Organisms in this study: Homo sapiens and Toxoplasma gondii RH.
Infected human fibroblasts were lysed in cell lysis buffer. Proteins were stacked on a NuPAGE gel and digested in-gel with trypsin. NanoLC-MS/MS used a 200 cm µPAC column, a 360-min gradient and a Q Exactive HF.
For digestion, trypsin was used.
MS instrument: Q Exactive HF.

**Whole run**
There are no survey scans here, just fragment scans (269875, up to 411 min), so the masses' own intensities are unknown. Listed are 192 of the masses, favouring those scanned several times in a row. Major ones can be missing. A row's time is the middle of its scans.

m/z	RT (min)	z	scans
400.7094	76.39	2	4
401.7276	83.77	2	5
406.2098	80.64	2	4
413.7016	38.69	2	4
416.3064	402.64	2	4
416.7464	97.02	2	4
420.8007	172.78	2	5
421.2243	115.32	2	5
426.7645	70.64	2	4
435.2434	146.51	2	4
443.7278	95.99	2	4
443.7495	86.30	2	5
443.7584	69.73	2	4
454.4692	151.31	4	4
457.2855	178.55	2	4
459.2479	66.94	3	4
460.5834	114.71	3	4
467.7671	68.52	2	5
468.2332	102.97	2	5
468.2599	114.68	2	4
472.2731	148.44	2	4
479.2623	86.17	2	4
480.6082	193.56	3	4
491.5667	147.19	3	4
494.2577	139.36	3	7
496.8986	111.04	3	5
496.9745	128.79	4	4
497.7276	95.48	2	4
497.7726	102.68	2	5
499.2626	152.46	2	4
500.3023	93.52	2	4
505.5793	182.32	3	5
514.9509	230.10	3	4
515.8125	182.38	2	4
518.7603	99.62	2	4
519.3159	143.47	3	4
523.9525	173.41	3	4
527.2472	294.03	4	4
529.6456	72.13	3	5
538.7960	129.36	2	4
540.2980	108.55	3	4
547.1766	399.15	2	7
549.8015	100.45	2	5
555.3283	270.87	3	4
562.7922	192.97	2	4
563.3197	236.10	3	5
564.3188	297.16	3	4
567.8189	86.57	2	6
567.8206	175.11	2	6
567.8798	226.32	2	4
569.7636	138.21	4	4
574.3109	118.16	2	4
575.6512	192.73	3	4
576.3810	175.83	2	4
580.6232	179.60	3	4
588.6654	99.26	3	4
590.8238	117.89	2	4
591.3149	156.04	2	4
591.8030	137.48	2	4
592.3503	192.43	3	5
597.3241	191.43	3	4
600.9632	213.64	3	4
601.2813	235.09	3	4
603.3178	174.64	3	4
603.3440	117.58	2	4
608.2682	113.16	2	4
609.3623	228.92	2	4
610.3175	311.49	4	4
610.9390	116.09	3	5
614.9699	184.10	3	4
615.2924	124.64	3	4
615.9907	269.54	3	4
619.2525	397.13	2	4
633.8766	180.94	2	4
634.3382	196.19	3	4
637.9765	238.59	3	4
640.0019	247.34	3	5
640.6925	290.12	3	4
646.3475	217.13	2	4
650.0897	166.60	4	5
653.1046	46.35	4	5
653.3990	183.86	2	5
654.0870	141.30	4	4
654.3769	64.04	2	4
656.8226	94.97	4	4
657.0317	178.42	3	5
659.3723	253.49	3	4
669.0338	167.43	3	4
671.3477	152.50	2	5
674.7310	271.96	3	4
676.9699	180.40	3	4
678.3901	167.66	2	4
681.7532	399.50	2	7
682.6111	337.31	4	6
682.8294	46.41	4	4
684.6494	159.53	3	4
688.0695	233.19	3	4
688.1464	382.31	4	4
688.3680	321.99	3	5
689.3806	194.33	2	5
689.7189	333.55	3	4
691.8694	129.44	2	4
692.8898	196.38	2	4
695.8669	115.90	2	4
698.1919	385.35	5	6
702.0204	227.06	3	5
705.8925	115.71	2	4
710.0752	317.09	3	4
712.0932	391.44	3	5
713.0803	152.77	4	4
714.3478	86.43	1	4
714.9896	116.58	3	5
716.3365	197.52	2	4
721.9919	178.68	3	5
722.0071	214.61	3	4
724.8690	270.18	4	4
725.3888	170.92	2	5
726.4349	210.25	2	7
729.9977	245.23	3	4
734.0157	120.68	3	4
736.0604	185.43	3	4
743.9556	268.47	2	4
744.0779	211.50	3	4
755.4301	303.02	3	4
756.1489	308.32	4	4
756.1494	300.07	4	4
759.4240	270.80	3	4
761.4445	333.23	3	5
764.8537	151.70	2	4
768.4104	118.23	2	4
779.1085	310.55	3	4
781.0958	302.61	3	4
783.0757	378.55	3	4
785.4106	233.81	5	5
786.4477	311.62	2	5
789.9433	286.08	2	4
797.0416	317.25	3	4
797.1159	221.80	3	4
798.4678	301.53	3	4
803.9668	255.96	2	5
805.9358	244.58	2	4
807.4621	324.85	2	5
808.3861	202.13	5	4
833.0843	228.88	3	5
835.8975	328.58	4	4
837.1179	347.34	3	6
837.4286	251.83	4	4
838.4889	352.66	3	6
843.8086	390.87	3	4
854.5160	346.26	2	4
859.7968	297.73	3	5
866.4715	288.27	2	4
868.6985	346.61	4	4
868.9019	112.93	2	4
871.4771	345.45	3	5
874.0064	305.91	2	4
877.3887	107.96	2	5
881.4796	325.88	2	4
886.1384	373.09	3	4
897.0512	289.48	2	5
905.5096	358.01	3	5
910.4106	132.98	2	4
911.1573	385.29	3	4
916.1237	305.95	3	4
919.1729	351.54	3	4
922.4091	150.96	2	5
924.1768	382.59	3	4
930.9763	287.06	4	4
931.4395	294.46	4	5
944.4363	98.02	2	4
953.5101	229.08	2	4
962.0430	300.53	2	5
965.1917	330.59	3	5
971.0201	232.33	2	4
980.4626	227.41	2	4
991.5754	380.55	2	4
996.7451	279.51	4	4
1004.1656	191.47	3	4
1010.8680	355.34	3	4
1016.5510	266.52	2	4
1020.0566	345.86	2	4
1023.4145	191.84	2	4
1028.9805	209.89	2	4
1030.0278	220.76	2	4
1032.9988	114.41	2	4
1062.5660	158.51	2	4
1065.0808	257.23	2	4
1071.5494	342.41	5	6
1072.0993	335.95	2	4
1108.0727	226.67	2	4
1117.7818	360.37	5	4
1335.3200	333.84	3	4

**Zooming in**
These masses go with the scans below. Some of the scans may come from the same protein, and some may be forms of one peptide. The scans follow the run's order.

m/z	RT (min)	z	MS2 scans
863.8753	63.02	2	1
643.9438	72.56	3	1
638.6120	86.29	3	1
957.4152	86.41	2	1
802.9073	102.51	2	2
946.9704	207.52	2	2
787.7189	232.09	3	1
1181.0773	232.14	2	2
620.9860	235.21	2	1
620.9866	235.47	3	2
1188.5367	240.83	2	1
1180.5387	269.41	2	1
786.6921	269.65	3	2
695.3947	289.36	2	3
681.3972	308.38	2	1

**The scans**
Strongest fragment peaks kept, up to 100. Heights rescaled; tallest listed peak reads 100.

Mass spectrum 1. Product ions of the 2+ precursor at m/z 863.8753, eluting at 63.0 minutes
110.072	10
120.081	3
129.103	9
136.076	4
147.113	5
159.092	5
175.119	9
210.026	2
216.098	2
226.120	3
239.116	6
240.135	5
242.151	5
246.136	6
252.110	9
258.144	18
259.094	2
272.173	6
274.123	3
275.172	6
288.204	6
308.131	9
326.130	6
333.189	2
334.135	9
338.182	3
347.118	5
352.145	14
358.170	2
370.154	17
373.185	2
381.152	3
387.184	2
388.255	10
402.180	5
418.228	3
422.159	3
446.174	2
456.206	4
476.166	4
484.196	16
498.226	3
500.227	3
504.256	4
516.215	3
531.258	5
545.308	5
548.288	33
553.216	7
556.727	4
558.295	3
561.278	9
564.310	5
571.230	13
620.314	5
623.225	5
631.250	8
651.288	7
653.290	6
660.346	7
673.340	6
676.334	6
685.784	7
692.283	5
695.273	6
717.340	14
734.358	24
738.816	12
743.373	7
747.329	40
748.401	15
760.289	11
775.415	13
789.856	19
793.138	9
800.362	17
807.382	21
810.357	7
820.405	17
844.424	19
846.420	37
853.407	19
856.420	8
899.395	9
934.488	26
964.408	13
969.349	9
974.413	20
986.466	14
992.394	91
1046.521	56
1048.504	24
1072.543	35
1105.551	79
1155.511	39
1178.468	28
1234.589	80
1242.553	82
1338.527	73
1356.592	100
Explained peaks:
147.113,y1 +K
275.172,y2 +Q
388.255,y3 +I
548.288,y4 +C[+57.0215]
734.358,y5 +W
1155.511,y8 +YEE
1242.553,y9 +S
1356.592,y10 +N
747.329,y11^2 +H
370.154,b3 +MTH
484.196,b4 +N
571.230,b5 +S
992.394,b8 +YEE
1178.468,b9 +W
129.103,y1-H2O
258.144,y2-NH3
531.258,y4-NH3
717.340,y5-NH3
738.816,y11-NH3^2
352.145,b3-H2O
553.216,b5-H2O
456.206,a4
402.180,int C[+57.0215]IQ
422.159,int YEE
110.072,imm H
136.076,imm Y
159.092,imm W
Possible peptides:
  MTHNSYEEWC[+57.0215]IQK at M+1 [99%]
Protein: p97 (TGRH88_005760, O15644, Toxoplasma gondii)

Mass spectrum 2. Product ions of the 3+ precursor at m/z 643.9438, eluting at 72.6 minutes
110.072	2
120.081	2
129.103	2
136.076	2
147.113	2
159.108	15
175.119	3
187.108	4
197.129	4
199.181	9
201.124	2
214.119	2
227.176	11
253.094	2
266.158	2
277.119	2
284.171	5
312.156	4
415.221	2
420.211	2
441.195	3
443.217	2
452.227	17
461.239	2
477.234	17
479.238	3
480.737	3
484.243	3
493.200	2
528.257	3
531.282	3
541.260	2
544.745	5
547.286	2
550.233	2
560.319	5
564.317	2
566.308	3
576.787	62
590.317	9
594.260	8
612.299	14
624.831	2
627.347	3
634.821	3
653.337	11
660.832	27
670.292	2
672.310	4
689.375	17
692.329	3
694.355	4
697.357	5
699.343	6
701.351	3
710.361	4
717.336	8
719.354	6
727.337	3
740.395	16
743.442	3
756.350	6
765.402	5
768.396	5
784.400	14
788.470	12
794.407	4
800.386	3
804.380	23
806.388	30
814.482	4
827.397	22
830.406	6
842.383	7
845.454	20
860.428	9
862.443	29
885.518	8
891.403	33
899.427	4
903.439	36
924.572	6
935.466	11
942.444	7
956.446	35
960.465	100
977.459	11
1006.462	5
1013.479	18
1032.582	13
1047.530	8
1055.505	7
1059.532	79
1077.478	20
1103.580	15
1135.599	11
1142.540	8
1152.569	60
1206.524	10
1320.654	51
Explained peaks:
147.113,y1 +K
284.171,y2 +H
717.336,y6
891.403,y8 +SS
1077.478,y9 +W
1206.524,y10 +E
129.103,y1-H2O
541.260,y4-H2O
566.308,y5-CH4SO
653.337,y6-CH4SO
1013.479,y9-CH4SO
110.072,imm H
120.081,imm F
Possible peptides:
  IC[+57.0215]SSFEEWSSSAQM[+15.9949]HK [90%]
Protein: p97 (TGRH88_005760, O15644, Toxoplasma gondii)
Likely interfering peptide: SVIDPVPAPVGDSHVDGAAK [z=3] - b2 187.108, b4 415.221, y5 461.239, y8 784.400, y9 899.427, y10 956.446, b11 1032.582, y12 1152.569, y14 1320.654

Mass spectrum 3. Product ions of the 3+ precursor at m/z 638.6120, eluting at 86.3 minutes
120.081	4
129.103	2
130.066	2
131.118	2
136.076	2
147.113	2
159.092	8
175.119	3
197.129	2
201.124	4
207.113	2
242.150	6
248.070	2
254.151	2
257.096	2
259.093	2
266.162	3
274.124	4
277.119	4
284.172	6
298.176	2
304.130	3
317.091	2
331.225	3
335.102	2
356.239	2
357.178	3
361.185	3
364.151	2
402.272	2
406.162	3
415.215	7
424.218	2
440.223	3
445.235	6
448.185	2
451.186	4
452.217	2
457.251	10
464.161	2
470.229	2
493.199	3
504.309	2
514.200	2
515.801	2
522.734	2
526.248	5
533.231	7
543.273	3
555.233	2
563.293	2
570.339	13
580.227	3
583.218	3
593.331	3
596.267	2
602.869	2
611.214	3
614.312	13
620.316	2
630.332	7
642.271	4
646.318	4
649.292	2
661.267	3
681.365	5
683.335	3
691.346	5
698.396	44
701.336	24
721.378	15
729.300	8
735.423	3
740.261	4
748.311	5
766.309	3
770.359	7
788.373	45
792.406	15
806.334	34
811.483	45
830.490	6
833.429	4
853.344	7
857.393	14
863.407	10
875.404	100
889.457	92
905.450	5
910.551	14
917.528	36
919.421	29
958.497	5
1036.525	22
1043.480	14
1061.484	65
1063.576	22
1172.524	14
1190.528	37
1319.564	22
Against scan 2, this peptide measures about 16.00 Da lighter. Shared peaks include scan 2's y1 and y2. Shifted by that mass: that scan's y6 to 701.336, y8 to 875.404, y9 to 1061.484, y10 to 1190.528.
Explained peaks:
147.113,y1 +K
284.172,y2 +H
415.215,y3 +M
543.273,y4 +Q
614.312,y5 +A
701.336,y6 +S
788.373,y7 +S
875.404,y8 +S
1061.484,y9 +W
1190.528,y10 +E
1319.564,y11 +E
274.124,b2 +IC[+57.0215]
448.185,b4 +SS
853.344,b7 +FEE
129.103,y1-H2O
266.162,y2-H2O
526.248,y4-NH3
683.335,y6-H2O
770.359,y7-H2O
857.393,y8-H2O
1043.480,y9-H2O
522.734,y9-NH3^2
1172.524,y10-H2O
248.070,int C[+57.0215]S
259.093,int EE
277.119,int FE
317.091,int C[+57.0215]SS-H2O
335.102,int C[+57.0215]SS
364.151,int SFE
406.162,int FEE
451.186,int SSFE
120.081,imm F
159.092,imm W
Possible peptides:
  IC[+57.0215]SSFEEWSSSAQMHK [99%]
Protein: p97 (TGRH88_005760, O15644, Toxoplasma gondii)
Likely interfering peptide: AAVFPAGTAVMSR [z=2] - y1 175.119, b3 242.150, y8 792.406, y9 889.457, y10 1036.525

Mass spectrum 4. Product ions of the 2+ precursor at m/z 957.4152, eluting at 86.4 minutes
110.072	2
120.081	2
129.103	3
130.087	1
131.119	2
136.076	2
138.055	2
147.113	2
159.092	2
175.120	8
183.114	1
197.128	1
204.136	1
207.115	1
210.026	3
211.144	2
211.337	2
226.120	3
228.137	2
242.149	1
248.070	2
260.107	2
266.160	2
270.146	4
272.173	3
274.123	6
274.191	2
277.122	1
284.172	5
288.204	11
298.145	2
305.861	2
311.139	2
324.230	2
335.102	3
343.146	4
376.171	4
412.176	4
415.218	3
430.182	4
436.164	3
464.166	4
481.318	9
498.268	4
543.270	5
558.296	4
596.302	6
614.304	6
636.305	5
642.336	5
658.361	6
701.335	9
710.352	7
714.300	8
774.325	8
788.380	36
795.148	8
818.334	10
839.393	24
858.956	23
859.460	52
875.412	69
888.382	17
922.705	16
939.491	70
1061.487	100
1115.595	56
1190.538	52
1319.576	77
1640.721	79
The same neutral mass as scan 3, at another charge and at about the same time. The peaks in common include that scan's y4, y5, y6, y7, y8, y9, y10 and y11.
Explained peaks:
147.113,y1 +K
284.172,y2 +H
415.218,y3 +M
543.270,y4 +Q
614.304,y5 +A
701.335,y6 +S
788.380,y7 +S
875.412,y8 +S
1061.487,y9 +W
1190.538,y10 +E
1319.576,y11 +E
1640.721,y14 +SSF
274.123,b2 +IC[+57.0215]
129.103,y1-H2O
130.087,y1-NH3
266.160,y2-H2O
343.146,b3-H2O
430.182,b4-H2O
248.070,int C[+57.0215]S
260.107,int QM
277.122,int FE
335.102,int C[+57.0215]SS
110.072,imm H
120.081,imm F
159.092,imm W
Possible peptides:
  IC[+57.0215]SSFEEWSSSAQMHK [99%]
Protein: p97 (TGRH88_005760, O15644, Toxoplasma gondii)

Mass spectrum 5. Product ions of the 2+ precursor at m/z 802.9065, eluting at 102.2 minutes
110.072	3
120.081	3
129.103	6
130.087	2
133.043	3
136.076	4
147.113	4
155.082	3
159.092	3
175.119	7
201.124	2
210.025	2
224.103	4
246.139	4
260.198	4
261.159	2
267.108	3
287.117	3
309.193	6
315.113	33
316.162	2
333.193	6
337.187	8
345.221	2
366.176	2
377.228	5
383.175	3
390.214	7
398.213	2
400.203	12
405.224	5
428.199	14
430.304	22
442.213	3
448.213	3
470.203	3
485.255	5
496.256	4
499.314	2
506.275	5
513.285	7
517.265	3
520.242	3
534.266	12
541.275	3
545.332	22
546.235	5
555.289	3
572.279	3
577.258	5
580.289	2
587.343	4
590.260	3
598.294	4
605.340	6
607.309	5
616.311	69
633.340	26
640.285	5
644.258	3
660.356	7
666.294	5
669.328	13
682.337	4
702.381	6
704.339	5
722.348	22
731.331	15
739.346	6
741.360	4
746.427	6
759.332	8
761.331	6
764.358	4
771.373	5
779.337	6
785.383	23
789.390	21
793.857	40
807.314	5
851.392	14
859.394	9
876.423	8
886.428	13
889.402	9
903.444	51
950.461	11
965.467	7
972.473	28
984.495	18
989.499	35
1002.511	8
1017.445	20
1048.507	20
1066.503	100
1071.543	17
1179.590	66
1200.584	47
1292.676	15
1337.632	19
Explained peaks:
147.113,y1 +K
333.193,y2 +W
390.214,y3 +G
616.311,y5 +PE
731.331,y6 +D
859.394,y7 +Q
972.473,y8 +L
1071.543,y9 +V
1200.584,y10 +E
1337.632,y11 +H
669.328,y11^2
155.082,b2 +GP
405.224,b4 +LH
534.266,b5 +E
633.340,b6 +V
746.427,b7 +L
989.499,b9 +QD
129.103,y1-H2O
130.087,y1-NH3
316.162,y2-NH3
598.294,y5-H2O
377.228,a4
506.275,a5
605.340,a6
366.176,int HEV
470.203,int PEGW
110.072,imm H
159.092,imm W
Possible peptides:
  GPLHEVLQDPEGWK [99%]
Protein: p97 (TGRH88_005760, O15644, Toxoplasma gondii)

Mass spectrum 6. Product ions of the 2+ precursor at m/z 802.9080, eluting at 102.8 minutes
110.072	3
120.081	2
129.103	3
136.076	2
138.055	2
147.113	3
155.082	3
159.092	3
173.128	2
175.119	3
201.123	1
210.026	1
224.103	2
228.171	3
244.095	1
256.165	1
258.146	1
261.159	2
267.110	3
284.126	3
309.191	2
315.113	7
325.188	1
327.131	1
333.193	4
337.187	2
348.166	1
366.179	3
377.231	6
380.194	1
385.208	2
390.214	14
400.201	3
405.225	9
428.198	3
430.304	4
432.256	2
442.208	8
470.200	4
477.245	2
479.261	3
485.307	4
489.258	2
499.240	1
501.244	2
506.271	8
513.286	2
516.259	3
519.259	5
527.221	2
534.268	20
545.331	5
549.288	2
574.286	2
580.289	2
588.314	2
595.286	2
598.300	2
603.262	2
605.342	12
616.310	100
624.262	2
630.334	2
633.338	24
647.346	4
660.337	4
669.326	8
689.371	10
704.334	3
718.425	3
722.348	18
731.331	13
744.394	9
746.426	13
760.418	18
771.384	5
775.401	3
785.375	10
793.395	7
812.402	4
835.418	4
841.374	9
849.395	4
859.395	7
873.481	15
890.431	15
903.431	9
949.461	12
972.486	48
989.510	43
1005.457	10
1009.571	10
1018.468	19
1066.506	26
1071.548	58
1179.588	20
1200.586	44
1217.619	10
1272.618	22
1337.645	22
The same precursor as scan 5. Shared peaks include that scan's y5, y6, y7, y8, y9, y10, y11 and y11^2.
Explained peaks:
147.113,y1 +K
333.193,y2 +W
390.214,y3 +G
519.259,y4 +E
616.310,y5 +P
731.331,y6 +D
859.395,y7 +Q
972.486,y8 +L
1071.548,y9 +V
1200.586,y10 +E
1337.645,y11 +H
669.326,y11^2
155.082,b2 +GP
405.225,b4 +LH
534.268,b5 +E
633.338,b6 +V
746.426,b7 +L
989.510,b9 +QD
1272.618,b12 +PEG
129.103,y1-H2O
501.244,y4-H2O
598.300,y5-H2O
841.374,y7-H2O
516.259,b5-H2O
377.231,a4
506.271,a5
605.342,a6
718.425,a7
244.095,int QD
267.110,int HE
284.126,int PEG
348.166,int HEV-H2O
366.179,int HEV
380.194,int LHE
477.245,int PLHE
479.261,int LHEV
110.072,imm H
159.092,imm W
Possible peptides:
  GPLHEVLQDPEGWK [99%]
Protein: p97 (TGRH88_005760, O15644, Toxoplasma gondii)

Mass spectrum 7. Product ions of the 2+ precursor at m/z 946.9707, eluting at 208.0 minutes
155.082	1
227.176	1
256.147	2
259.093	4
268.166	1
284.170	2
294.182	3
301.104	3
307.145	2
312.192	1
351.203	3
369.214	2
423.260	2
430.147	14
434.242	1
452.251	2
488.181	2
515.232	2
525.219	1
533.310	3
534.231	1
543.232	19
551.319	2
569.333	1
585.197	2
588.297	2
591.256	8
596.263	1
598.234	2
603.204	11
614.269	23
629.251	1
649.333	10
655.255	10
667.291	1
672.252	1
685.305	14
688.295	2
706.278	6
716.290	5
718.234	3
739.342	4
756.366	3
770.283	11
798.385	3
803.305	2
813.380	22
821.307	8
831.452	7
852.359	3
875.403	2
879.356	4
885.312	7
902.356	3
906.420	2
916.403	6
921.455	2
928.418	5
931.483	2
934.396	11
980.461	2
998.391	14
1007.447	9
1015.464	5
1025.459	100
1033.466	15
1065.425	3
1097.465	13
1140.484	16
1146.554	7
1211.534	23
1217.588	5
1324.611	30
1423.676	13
Explained peaks:
423.260,y3 +LYK
756.366,y5 +W[+31.9898]D
813.380,y6 +G
1025.459,y8 +PD
1140.484,y9 +D
1211.534,y10 +A
1324.611,y11 +L
1423.676,y12 +V
155.082,b2 +GP
268.166,b3 +L
369.214,b4 +T
569.333,b6 +TV
1007.447,y8-H2O
351.203,b4-H2O
452.251,b5-H2O
551.319,b6-H2O
294.182,int PLT-H2O
312.192,int PLT
488.181,int PDGW[+31.9898]
603.204,int PDGW[+31.9898]D
716.290,int PDGW[+31.9898]DL
Possible peptides:
  GPLTTVLADPDGW[+31.9898]DLYK [85%]
  none of these [15%]
Protein: p97 (TGRH88_005760, O15644, Toxoplasma gondii)

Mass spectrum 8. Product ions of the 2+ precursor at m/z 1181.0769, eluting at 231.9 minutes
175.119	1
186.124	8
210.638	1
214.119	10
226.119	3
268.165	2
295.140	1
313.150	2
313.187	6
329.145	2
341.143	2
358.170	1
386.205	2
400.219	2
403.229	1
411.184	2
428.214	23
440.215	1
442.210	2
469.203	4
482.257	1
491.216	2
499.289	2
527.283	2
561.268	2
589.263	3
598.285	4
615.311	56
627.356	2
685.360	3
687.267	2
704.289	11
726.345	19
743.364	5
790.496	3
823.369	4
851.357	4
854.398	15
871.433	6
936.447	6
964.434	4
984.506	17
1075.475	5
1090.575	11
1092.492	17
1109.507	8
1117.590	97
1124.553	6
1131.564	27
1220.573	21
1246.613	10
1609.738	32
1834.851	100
Explained peaks:
403.229,y3 +QQK
615.311,y5 +PD
743.364,y6 +Q
871.433,y7 +Q
984.506,y8 +L
1131.564,y9 +F
1246.613,y10 +D
1609.738,y13 +SFE
1834.851,y15 +PQ
214.119,b2 +NV
313.187,b3 +V
428.214,b4 +D
527.283,b5 +V
386.205,y3-NH3
598.285,y5-NH3
726.345,y6-NH3
854.398,y7-NH3
411.184,b4-NH3
186.124,a2
400.219,a4
499.289,a5
226.119,int PQ
295.140,int PQS-H2O
313.150,int PQS
341.143,int QPD
440.215,int DVPQ
469.203,int QQPD
589.263,int PQSFE
704.289,int PQSFED
Possible peptides:
  NVVDVPQSFEDFLQQPDQQK [99%]
Protein: p97 (TGRH88_005760, O15644, Toxoplasma gondii)

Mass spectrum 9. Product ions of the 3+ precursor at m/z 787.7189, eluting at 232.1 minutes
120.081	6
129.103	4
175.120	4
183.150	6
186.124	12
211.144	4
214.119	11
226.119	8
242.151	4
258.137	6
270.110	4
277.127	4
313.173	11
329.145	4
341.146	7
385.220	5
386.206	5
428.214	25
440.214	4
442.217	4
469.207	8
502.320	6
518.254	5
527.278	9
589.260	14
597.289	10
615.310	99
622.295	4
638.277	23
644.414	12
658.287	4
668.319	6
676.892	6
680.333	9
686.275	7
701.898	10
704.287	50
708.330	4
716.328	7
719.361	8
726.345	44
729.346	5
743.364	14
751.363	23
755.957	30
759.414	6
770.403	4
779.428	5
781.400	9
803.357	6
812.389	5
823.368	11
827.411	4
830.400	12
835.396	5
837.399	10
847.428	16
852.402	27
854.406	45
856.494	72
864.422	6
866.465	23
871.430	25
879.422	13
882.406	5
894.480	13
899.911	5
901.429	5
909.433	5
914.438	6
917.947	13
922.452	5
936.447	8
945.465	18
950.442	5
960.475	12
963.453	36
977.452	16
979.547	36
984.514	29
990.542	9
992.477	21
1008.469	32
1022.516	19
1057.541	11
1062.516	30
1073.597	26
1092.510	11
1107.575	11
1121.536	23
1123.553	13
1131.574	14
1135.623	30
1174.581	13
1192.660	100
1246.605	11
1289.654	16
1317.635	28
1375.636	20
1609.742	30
The same neutral mass as scan 8, at another charge and at about the same time. The peaks in common include scan 8's b5, y5, y6, y7, y8, y9, y10 and y13.
Explained peaks:
518.254,y4
615.310,y5 +P
743.364,y6 +Q
871.430,y7 +Q
984.514,y8 +L
1131.574,y9 +F
1246.605,y10 +D
1375.636,y11 +E
1609.742,y13 +SF
917.947,y15^2 +PQ
214.119,b2 +NV
428.214,b4 +VD
527.278,b5 +V
129.103,y1-H2O
385.220,y3-H2O
386.206,y3-NH3
597.289,y5-H2O
726.345,y6-NH3
854.406,y7-NH3
909.433,y15-NH3^2
186.124,a2
341.146,int QPD
440.214,int DVPQ
469.207,int QQPD
589.260,int PQSFE
704.287,int PQSFED
120.081,imm F
Possible peptides:
  NVVDVPQSFEDFLQQPDQQK [99%]
Protein: p97 (TGRH88_005760, O15644, Toxoplasma gondii)

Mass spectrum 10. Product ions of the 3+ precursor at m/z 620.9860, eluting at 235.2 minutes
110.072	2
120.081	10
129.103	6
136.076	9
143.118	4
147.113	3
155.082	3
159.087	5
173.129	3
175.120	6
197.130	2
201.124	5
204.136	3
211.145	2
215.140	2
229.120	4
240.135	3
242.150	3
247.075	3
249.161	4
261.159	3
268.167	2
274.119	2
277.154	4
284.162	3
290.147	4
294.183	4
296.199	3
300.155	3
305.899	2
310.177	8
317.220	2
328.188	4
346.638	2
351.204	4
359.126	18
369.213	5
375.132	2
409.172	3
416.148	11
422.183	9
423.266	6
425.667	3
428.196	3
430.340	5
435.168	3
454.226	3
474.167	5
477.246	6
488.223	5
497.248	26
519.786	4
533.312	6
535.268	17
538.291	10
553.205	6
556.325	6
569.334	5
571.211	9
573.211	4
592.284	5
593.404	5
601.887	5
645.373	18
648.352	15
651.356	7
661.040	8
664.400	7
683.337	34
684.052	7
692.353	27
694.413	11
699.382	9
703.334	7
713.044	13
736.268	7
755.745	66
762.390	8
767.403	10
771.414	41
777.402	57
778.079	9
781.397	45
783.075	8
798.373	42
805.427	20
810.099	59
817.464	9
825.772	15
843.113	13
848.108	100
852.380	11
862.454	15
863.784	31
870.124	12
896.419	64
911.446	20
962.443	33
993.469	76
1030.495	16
Relative to scan 7, the neutral mass is about 31.99 Da lighter. Shared peaks include that scan's b2, b3, b4, b6 and y3. Shifted by that mass: that scan's y6 to 781.397, y8 to 993.469.
Explained peaks:
147.113,y1 +K
310.177,y2 +Y
423.266,y3 +L
538.291,y4 +D
781.397,y6 +GW
896.419,y7 +D
993.469,y8 +P
155.082,b2 +GP
268.167,b3 +L
369.213,b4 +T
569.334,b6 +TV
129.103,y1-H2O
351.204,b4-H2O
664.400,b7-H2O
136.076,imm Y
Possible peptides:
  GPLTTVLADPDGWDLYK [99%]
Protein: p97 (TGRH88_005760, O15644, Toxoplasma gondii)

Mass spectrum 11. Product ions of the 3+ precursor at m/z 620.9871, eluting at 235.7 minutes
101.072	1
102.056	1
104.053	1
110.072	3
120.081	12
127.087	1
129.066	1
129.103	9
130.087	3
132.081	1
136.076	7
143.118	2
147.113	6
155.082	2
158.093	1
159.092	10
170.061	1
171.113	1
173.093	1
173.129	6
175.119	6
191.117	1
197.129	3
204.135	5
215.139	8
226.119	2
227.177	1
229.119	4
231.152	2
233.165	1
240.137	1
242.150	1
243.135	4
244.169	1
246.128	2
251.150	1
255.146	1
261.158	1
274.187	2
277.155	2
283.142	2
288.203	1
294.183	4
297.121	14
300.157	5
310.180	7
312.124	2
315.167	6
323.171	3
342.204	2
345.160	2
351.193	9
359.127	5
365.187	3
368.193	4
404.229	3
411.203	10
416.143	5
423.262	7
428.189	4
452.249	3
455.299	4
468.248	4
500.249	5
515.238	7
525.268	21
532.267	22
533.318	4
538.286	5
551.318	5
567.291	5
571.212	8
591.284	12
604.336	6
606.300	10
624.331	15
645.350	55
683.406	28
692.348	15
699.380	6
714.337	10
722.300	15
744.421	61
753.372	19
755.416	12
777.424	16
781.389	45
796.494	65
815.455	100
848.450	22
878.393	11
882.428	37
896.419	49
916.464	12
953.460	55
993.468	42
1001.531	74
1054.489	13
The same precursor as scan 10. The peaks in common include scan 10's b2, y1, y2, y3, y4, y6, y7 and y8.
Explained peaks:
147.113,y1 +K
310.180,y2 +Y
423.262,y3 +L
538.286,y4 +D
781.389,y6 +GW
896.419,y7 +D
993.468,y8 +P
155.082,b2 +GP
129.103,y1-H2O
130.087,y1-NH3
452.249,b5-H2O
551.318,b6-H2O
127.087,a2
136.076,imm Y
159.092,imm W
Possible peptides:
  GPLTTVLADPDGWDLYK [99%]
Protein: p97 (TGRH88_005760, O15644, Toxoplasma gondii)
Likely interfering peptide: KQVVLDLLAEEVGSAYK [z=3] - b4 455.299, y4 468.248, y5 525.268, b6 683.406, b7 796.494, y8 882.428, y9 953.460

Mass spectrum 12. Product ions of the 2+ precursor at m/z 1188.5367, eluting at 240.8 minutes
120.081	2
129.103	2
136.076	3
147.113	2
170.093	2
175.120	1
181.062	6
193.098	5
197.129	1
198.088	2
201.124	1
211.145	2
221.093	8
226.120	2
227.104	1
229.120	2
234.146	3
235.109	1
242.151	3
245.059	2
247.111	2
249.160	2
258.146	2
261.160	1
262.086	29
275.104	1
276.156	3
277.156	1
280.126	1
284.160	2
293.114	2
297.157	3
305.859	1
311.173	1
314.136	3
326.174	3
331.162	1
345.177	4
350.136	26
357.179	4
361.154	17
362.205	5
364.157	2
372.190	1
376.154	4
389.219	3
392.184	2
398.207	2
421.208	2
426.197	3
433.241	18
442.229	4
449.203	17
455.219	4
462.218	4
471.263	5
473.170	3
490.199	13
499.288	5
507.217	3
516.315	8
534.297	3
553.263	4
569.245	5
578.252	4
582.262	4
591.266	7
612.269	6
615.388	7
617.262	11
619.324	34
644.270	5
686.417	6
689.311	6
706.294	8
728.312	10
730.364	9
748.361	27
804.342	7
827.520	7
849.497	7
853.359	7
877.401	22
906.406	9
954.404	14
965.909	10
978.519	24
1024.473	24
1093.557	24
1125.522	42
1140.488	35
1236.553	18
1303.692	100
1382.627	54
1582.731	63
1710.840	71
Explained peaks:
147.113,y1 +K
234.146,y2 +S
362.205,y3 +Q
433.241,y4 +A
619.324,y5 +W
748.361,y6 +E
877.401,y7 +E
1024.473,y8 +F
1125.522,y9 +T
1382.627,y11 +EQ
1582.731,y13 +SI
262.086,b2 +NM[+15.9949]
361.154,b3 +V
490.199,b4 +E
129.103,y1-H2O
345.177,y3-NH3
730.364,y6-H2O
1236.553,y10-NH3
198.088,b2-CH4SO
245.059,b2-NH3
297.157,b3-CH4SO
426.197,b4-CH4SO
473.170,b4-NH3
201.124,int SI
229.120,int VE
247.111,int M[+15.9949]V
376.154,int M[+15.9949]VE
120.081,imm F
Possible peptides:
  NM[+15.9949]VESSGASIEQTFEEWAQSK at M+2 [99%]
Protein: p97 (TGRH88_005760, O15644, Toxoplasma gondii)

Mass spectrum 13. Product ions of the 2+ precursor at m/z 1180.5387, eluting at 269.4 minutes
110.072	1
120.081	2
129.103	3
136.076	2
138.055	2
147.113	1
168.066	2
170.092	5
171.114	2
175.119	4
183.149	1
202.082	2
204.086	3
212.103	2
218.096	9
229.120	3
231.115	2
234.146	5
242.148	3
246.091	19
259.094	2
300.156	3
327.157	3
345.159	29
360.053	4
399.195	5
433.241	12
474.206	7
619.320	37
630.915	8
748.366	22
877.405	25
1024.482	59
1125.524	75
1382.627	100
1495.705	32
Explained peaks:
147.113,y1 +K
234.146,y2 +S
433.241,y4 +AQ
619.320,y5 +W
748.366,y6 +E
877.405,y7 +E
1024.482,y8 +F
1125.524,y9 +T
1382.627,y11 +EQ
1495.705,y12 +I
246.091,b2 +NM
345.159,b3 +V
474.206,b4 +E
129.103,y1-H2O
218.096,a2
229.120,int VE
231.115,int MV
259.094,int EE
120.081,imm F
Possible peptides:
  NMVESSGASIEQTFEEWAQSK at M+2 [99%]
Protein: p97 (TGRH88_005760, O15644, Toxoplasma gondii)

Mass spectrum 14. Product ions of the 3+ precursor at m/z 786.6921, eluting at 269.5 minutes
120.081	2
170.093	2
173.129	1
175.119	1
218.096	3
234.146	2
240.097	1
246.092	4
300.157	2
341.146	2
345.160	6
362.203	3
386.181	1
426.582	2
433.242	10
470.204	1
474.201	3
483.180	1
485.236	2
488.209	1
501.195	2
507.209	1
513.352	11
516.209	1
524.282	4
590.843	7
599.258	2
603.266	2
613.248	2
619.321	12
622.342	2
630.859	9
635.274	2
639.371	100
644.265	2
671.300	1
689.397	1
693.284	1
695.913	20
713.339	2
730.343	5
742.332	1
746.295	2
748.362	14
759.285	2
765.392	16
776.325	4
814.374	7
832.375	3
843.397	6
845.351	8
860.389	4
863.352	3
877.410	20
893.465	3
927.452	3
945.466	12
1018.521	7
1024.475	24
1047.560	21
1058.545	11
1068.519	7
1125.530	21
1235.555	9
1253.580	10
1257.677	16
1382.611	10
Explained peaks:
234.146,y2 +SK
362.203,y3 +Q
433.242,y4 +A
619.321,y5 +W
748.362,y6 +E
877.410,y7 +E
1024.475,y8 +F
1125.530,y9 +T
1253.580,y10 +Q
1382.611,y11 +E
246.092,b2 +NM
345.160,b3 +V
474.201,b4 +E
776.325,b8
863.352,b9 +S
730.343,y6-H2O
860.389,y7-NH3
1235.555,y10-H2O
845.351,b9-H2O
218.096,a2
386.181,int WAQ
507.209,int TFEE
516.209,int EEWA
120.081,imm F
Possible peptides:
  NMVESSGASIEQTFEEWAQSK [99%]
Protein: p97 (TGRH88_005760, O15644, Toxoplasma gondii)

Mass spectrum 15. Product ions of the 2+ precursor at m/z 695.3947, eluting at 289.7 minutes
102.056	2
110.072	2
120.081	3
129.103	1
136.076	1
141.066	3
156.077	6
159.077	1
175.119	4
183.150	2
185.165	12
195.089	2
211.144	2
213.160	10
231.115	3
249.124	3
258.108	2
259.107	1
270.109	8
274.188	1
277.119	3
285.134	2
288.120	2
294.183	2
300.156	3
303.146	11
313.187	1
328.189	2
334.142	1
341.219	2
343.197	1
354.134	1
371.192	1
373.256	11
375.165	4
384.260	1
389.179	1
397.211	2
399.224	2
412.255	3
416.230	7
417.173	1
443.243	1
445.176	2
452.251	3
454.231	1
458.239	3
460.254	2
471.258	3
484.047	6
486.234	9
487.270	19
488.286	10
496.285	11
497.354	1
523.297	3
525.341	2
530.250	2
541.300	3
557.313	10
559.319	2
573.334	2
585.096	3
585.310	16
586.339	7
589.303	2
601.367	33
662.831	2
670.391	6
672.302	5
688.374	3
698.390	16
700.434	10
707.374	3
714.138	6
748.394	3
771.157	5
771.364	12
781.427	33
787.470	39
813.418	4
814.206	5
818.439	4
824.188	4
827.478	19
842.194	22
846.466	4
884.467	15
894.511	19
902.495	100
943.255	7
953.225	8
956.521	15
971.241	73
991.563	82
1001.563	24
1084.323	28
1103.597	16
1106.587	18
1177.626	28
Explained peaks:
294.183,y2 +FK
781.427,y6
894.511,y7 +L
991.563,y8 +P
1106.587,y9 +D
1177.626,y10 +A
213.160,b2 +VL
399.224,b4 +AD
496.285,b5 +P
129.103,y1-H2O
707.374,y5-NH3
185.165,a2
300.156,int LAD
375.165,int GW[+31.9898]V
397.211,int LADP
486.234,int PLGW[+31.9898]
698.390,int PLGW[+31.9898]VL
120.081,imm F
Possible peptides:
  VLADPLGW[+31.9898]VLFK [85%]
  none of these [15%]
Protein: p97 (TGRH88_005760, O15644, Toxoplasma gondii)

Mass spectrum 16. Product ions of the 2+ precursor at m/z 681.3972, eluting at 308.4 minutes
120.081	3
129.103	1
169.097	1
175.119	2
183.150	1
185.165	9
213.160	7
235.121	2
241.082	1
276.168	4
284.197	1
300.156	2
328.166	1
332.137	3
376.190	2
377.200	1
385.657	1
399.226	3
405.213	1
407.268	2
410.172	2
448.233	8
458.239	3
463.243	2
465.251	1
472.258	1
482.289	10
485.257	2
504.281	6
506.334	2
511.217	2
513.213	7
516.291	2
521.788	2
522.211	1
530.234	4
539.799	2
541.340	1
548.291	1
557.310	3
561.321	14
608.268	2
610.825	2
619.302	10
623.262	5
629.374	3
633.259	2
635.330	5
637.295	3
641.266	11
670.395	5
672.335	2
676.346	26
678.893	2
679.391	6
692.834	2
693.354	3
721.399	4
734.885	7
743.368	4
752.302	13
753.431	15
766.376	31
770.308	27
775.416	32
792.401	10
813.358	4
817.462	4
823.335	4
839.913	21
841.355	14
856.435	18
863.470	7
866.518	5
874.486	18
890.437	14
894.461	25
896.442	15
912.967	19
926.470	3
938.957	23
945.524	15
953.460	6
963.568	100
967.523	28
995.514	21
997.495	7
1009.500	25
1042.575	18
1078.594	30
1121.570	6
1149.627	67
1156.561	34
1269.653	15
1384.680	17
Relative to scan 15, the neutral mass is about 27.99 Da lighter. Shared peaks include that scan's b2 and b4. Shifted by that mass: that scan's y6 to 753.431, y7 to 866.518, y8 to 963.568, y9 to 1078.594, y10 to 1149.627.
Explained peaks:
407.268,y3 +LFK
506.334,y4 +V
753.431,y6 +GW[+3.9949]
866.518,y7 +L
963.568,y8 +P
482.289,y8^2
1078.594,y9 +D
539.799,y9^2
1149.627,y10 +A
213.160,b2 +VL
284.197,b3 +A
399.226,b4 +D
129.103,y1-H2O
679.391,y5-NH3
185.165,a2
300.156,int LAD
458.239,int PLGW[+3.9949]
557.310,int PLGW[+3.9949]V
670.395,int PLGW[+3.9949]VL
120.081,imm F
Possible peptides:
  VLADPLGW[+3.9949]VLFK [90%]
Protein: p97 (TGRH88_005760, O15644, Toxoplasma gondii)

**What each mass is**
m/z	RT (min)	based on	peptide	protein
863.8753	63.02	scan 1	MTHNSYEEWC[+57.0215]IQK at M+1	p97 (O15644)
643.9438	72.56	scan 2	IC[+57.0215]SSFEEWSSSAQM[+15.9949]HK	p97 (O15644)
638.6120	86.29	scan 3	IC[+57.0215]SSFEEWSSSAQMHK	p97 (O15644)
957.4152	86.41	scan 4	IC[+57.0215]SSFEEWSSSAQMHK	p97 (O15644)
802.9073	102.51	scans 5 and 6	GPLHEVLQDPEGWK	p97 (O15644)
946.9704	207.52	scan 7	GPLTTVLADPDGW[+31.9898]DLYK	p97 (O15644)
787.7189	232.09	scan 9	NVVDVPQSFEDFLQQPDQQK	p97 (O15644)
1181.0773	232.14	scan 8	NVVDVPQSFEDFLQQPDQQK	p97 (O15644)
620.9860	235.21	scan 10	GPLTTVLADPDGWDLYK	p97 (O15644)
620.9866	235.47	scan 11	GPLTTVLADPDGWDLYK	p97 (O15644)
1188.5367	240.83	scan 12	NM[+15.9949]VESSGASIEQTFEEWAQSK at M+2	p97 (O15644)
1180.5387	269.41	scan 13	NMVESSGASIEQTFEEWAQSK at M+2	p97 (O15644)
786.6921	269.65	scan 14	NMVESSGASIEQTFEEWAQSK	p97 (O15644)
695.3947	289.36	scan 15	VLADPLGW[+31.9898]VLFK	p97 (O15644)
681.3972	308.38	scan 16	VLADPLGW[+3.9949]VLFK	p97 (O15644)

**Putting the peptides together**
- Scans 1, 2, 3, 4, 5, 6, 7, 8, 9, 10, 11, 12, 13, 14, 15 and 16: 7 peptides of p97 (TGRH88_005760, O15644, Toxoplasma gondii). These scans cover residues 556-588, 604-617, 627-646, 688-703, 719-735 and 745-757 of its 877 residues.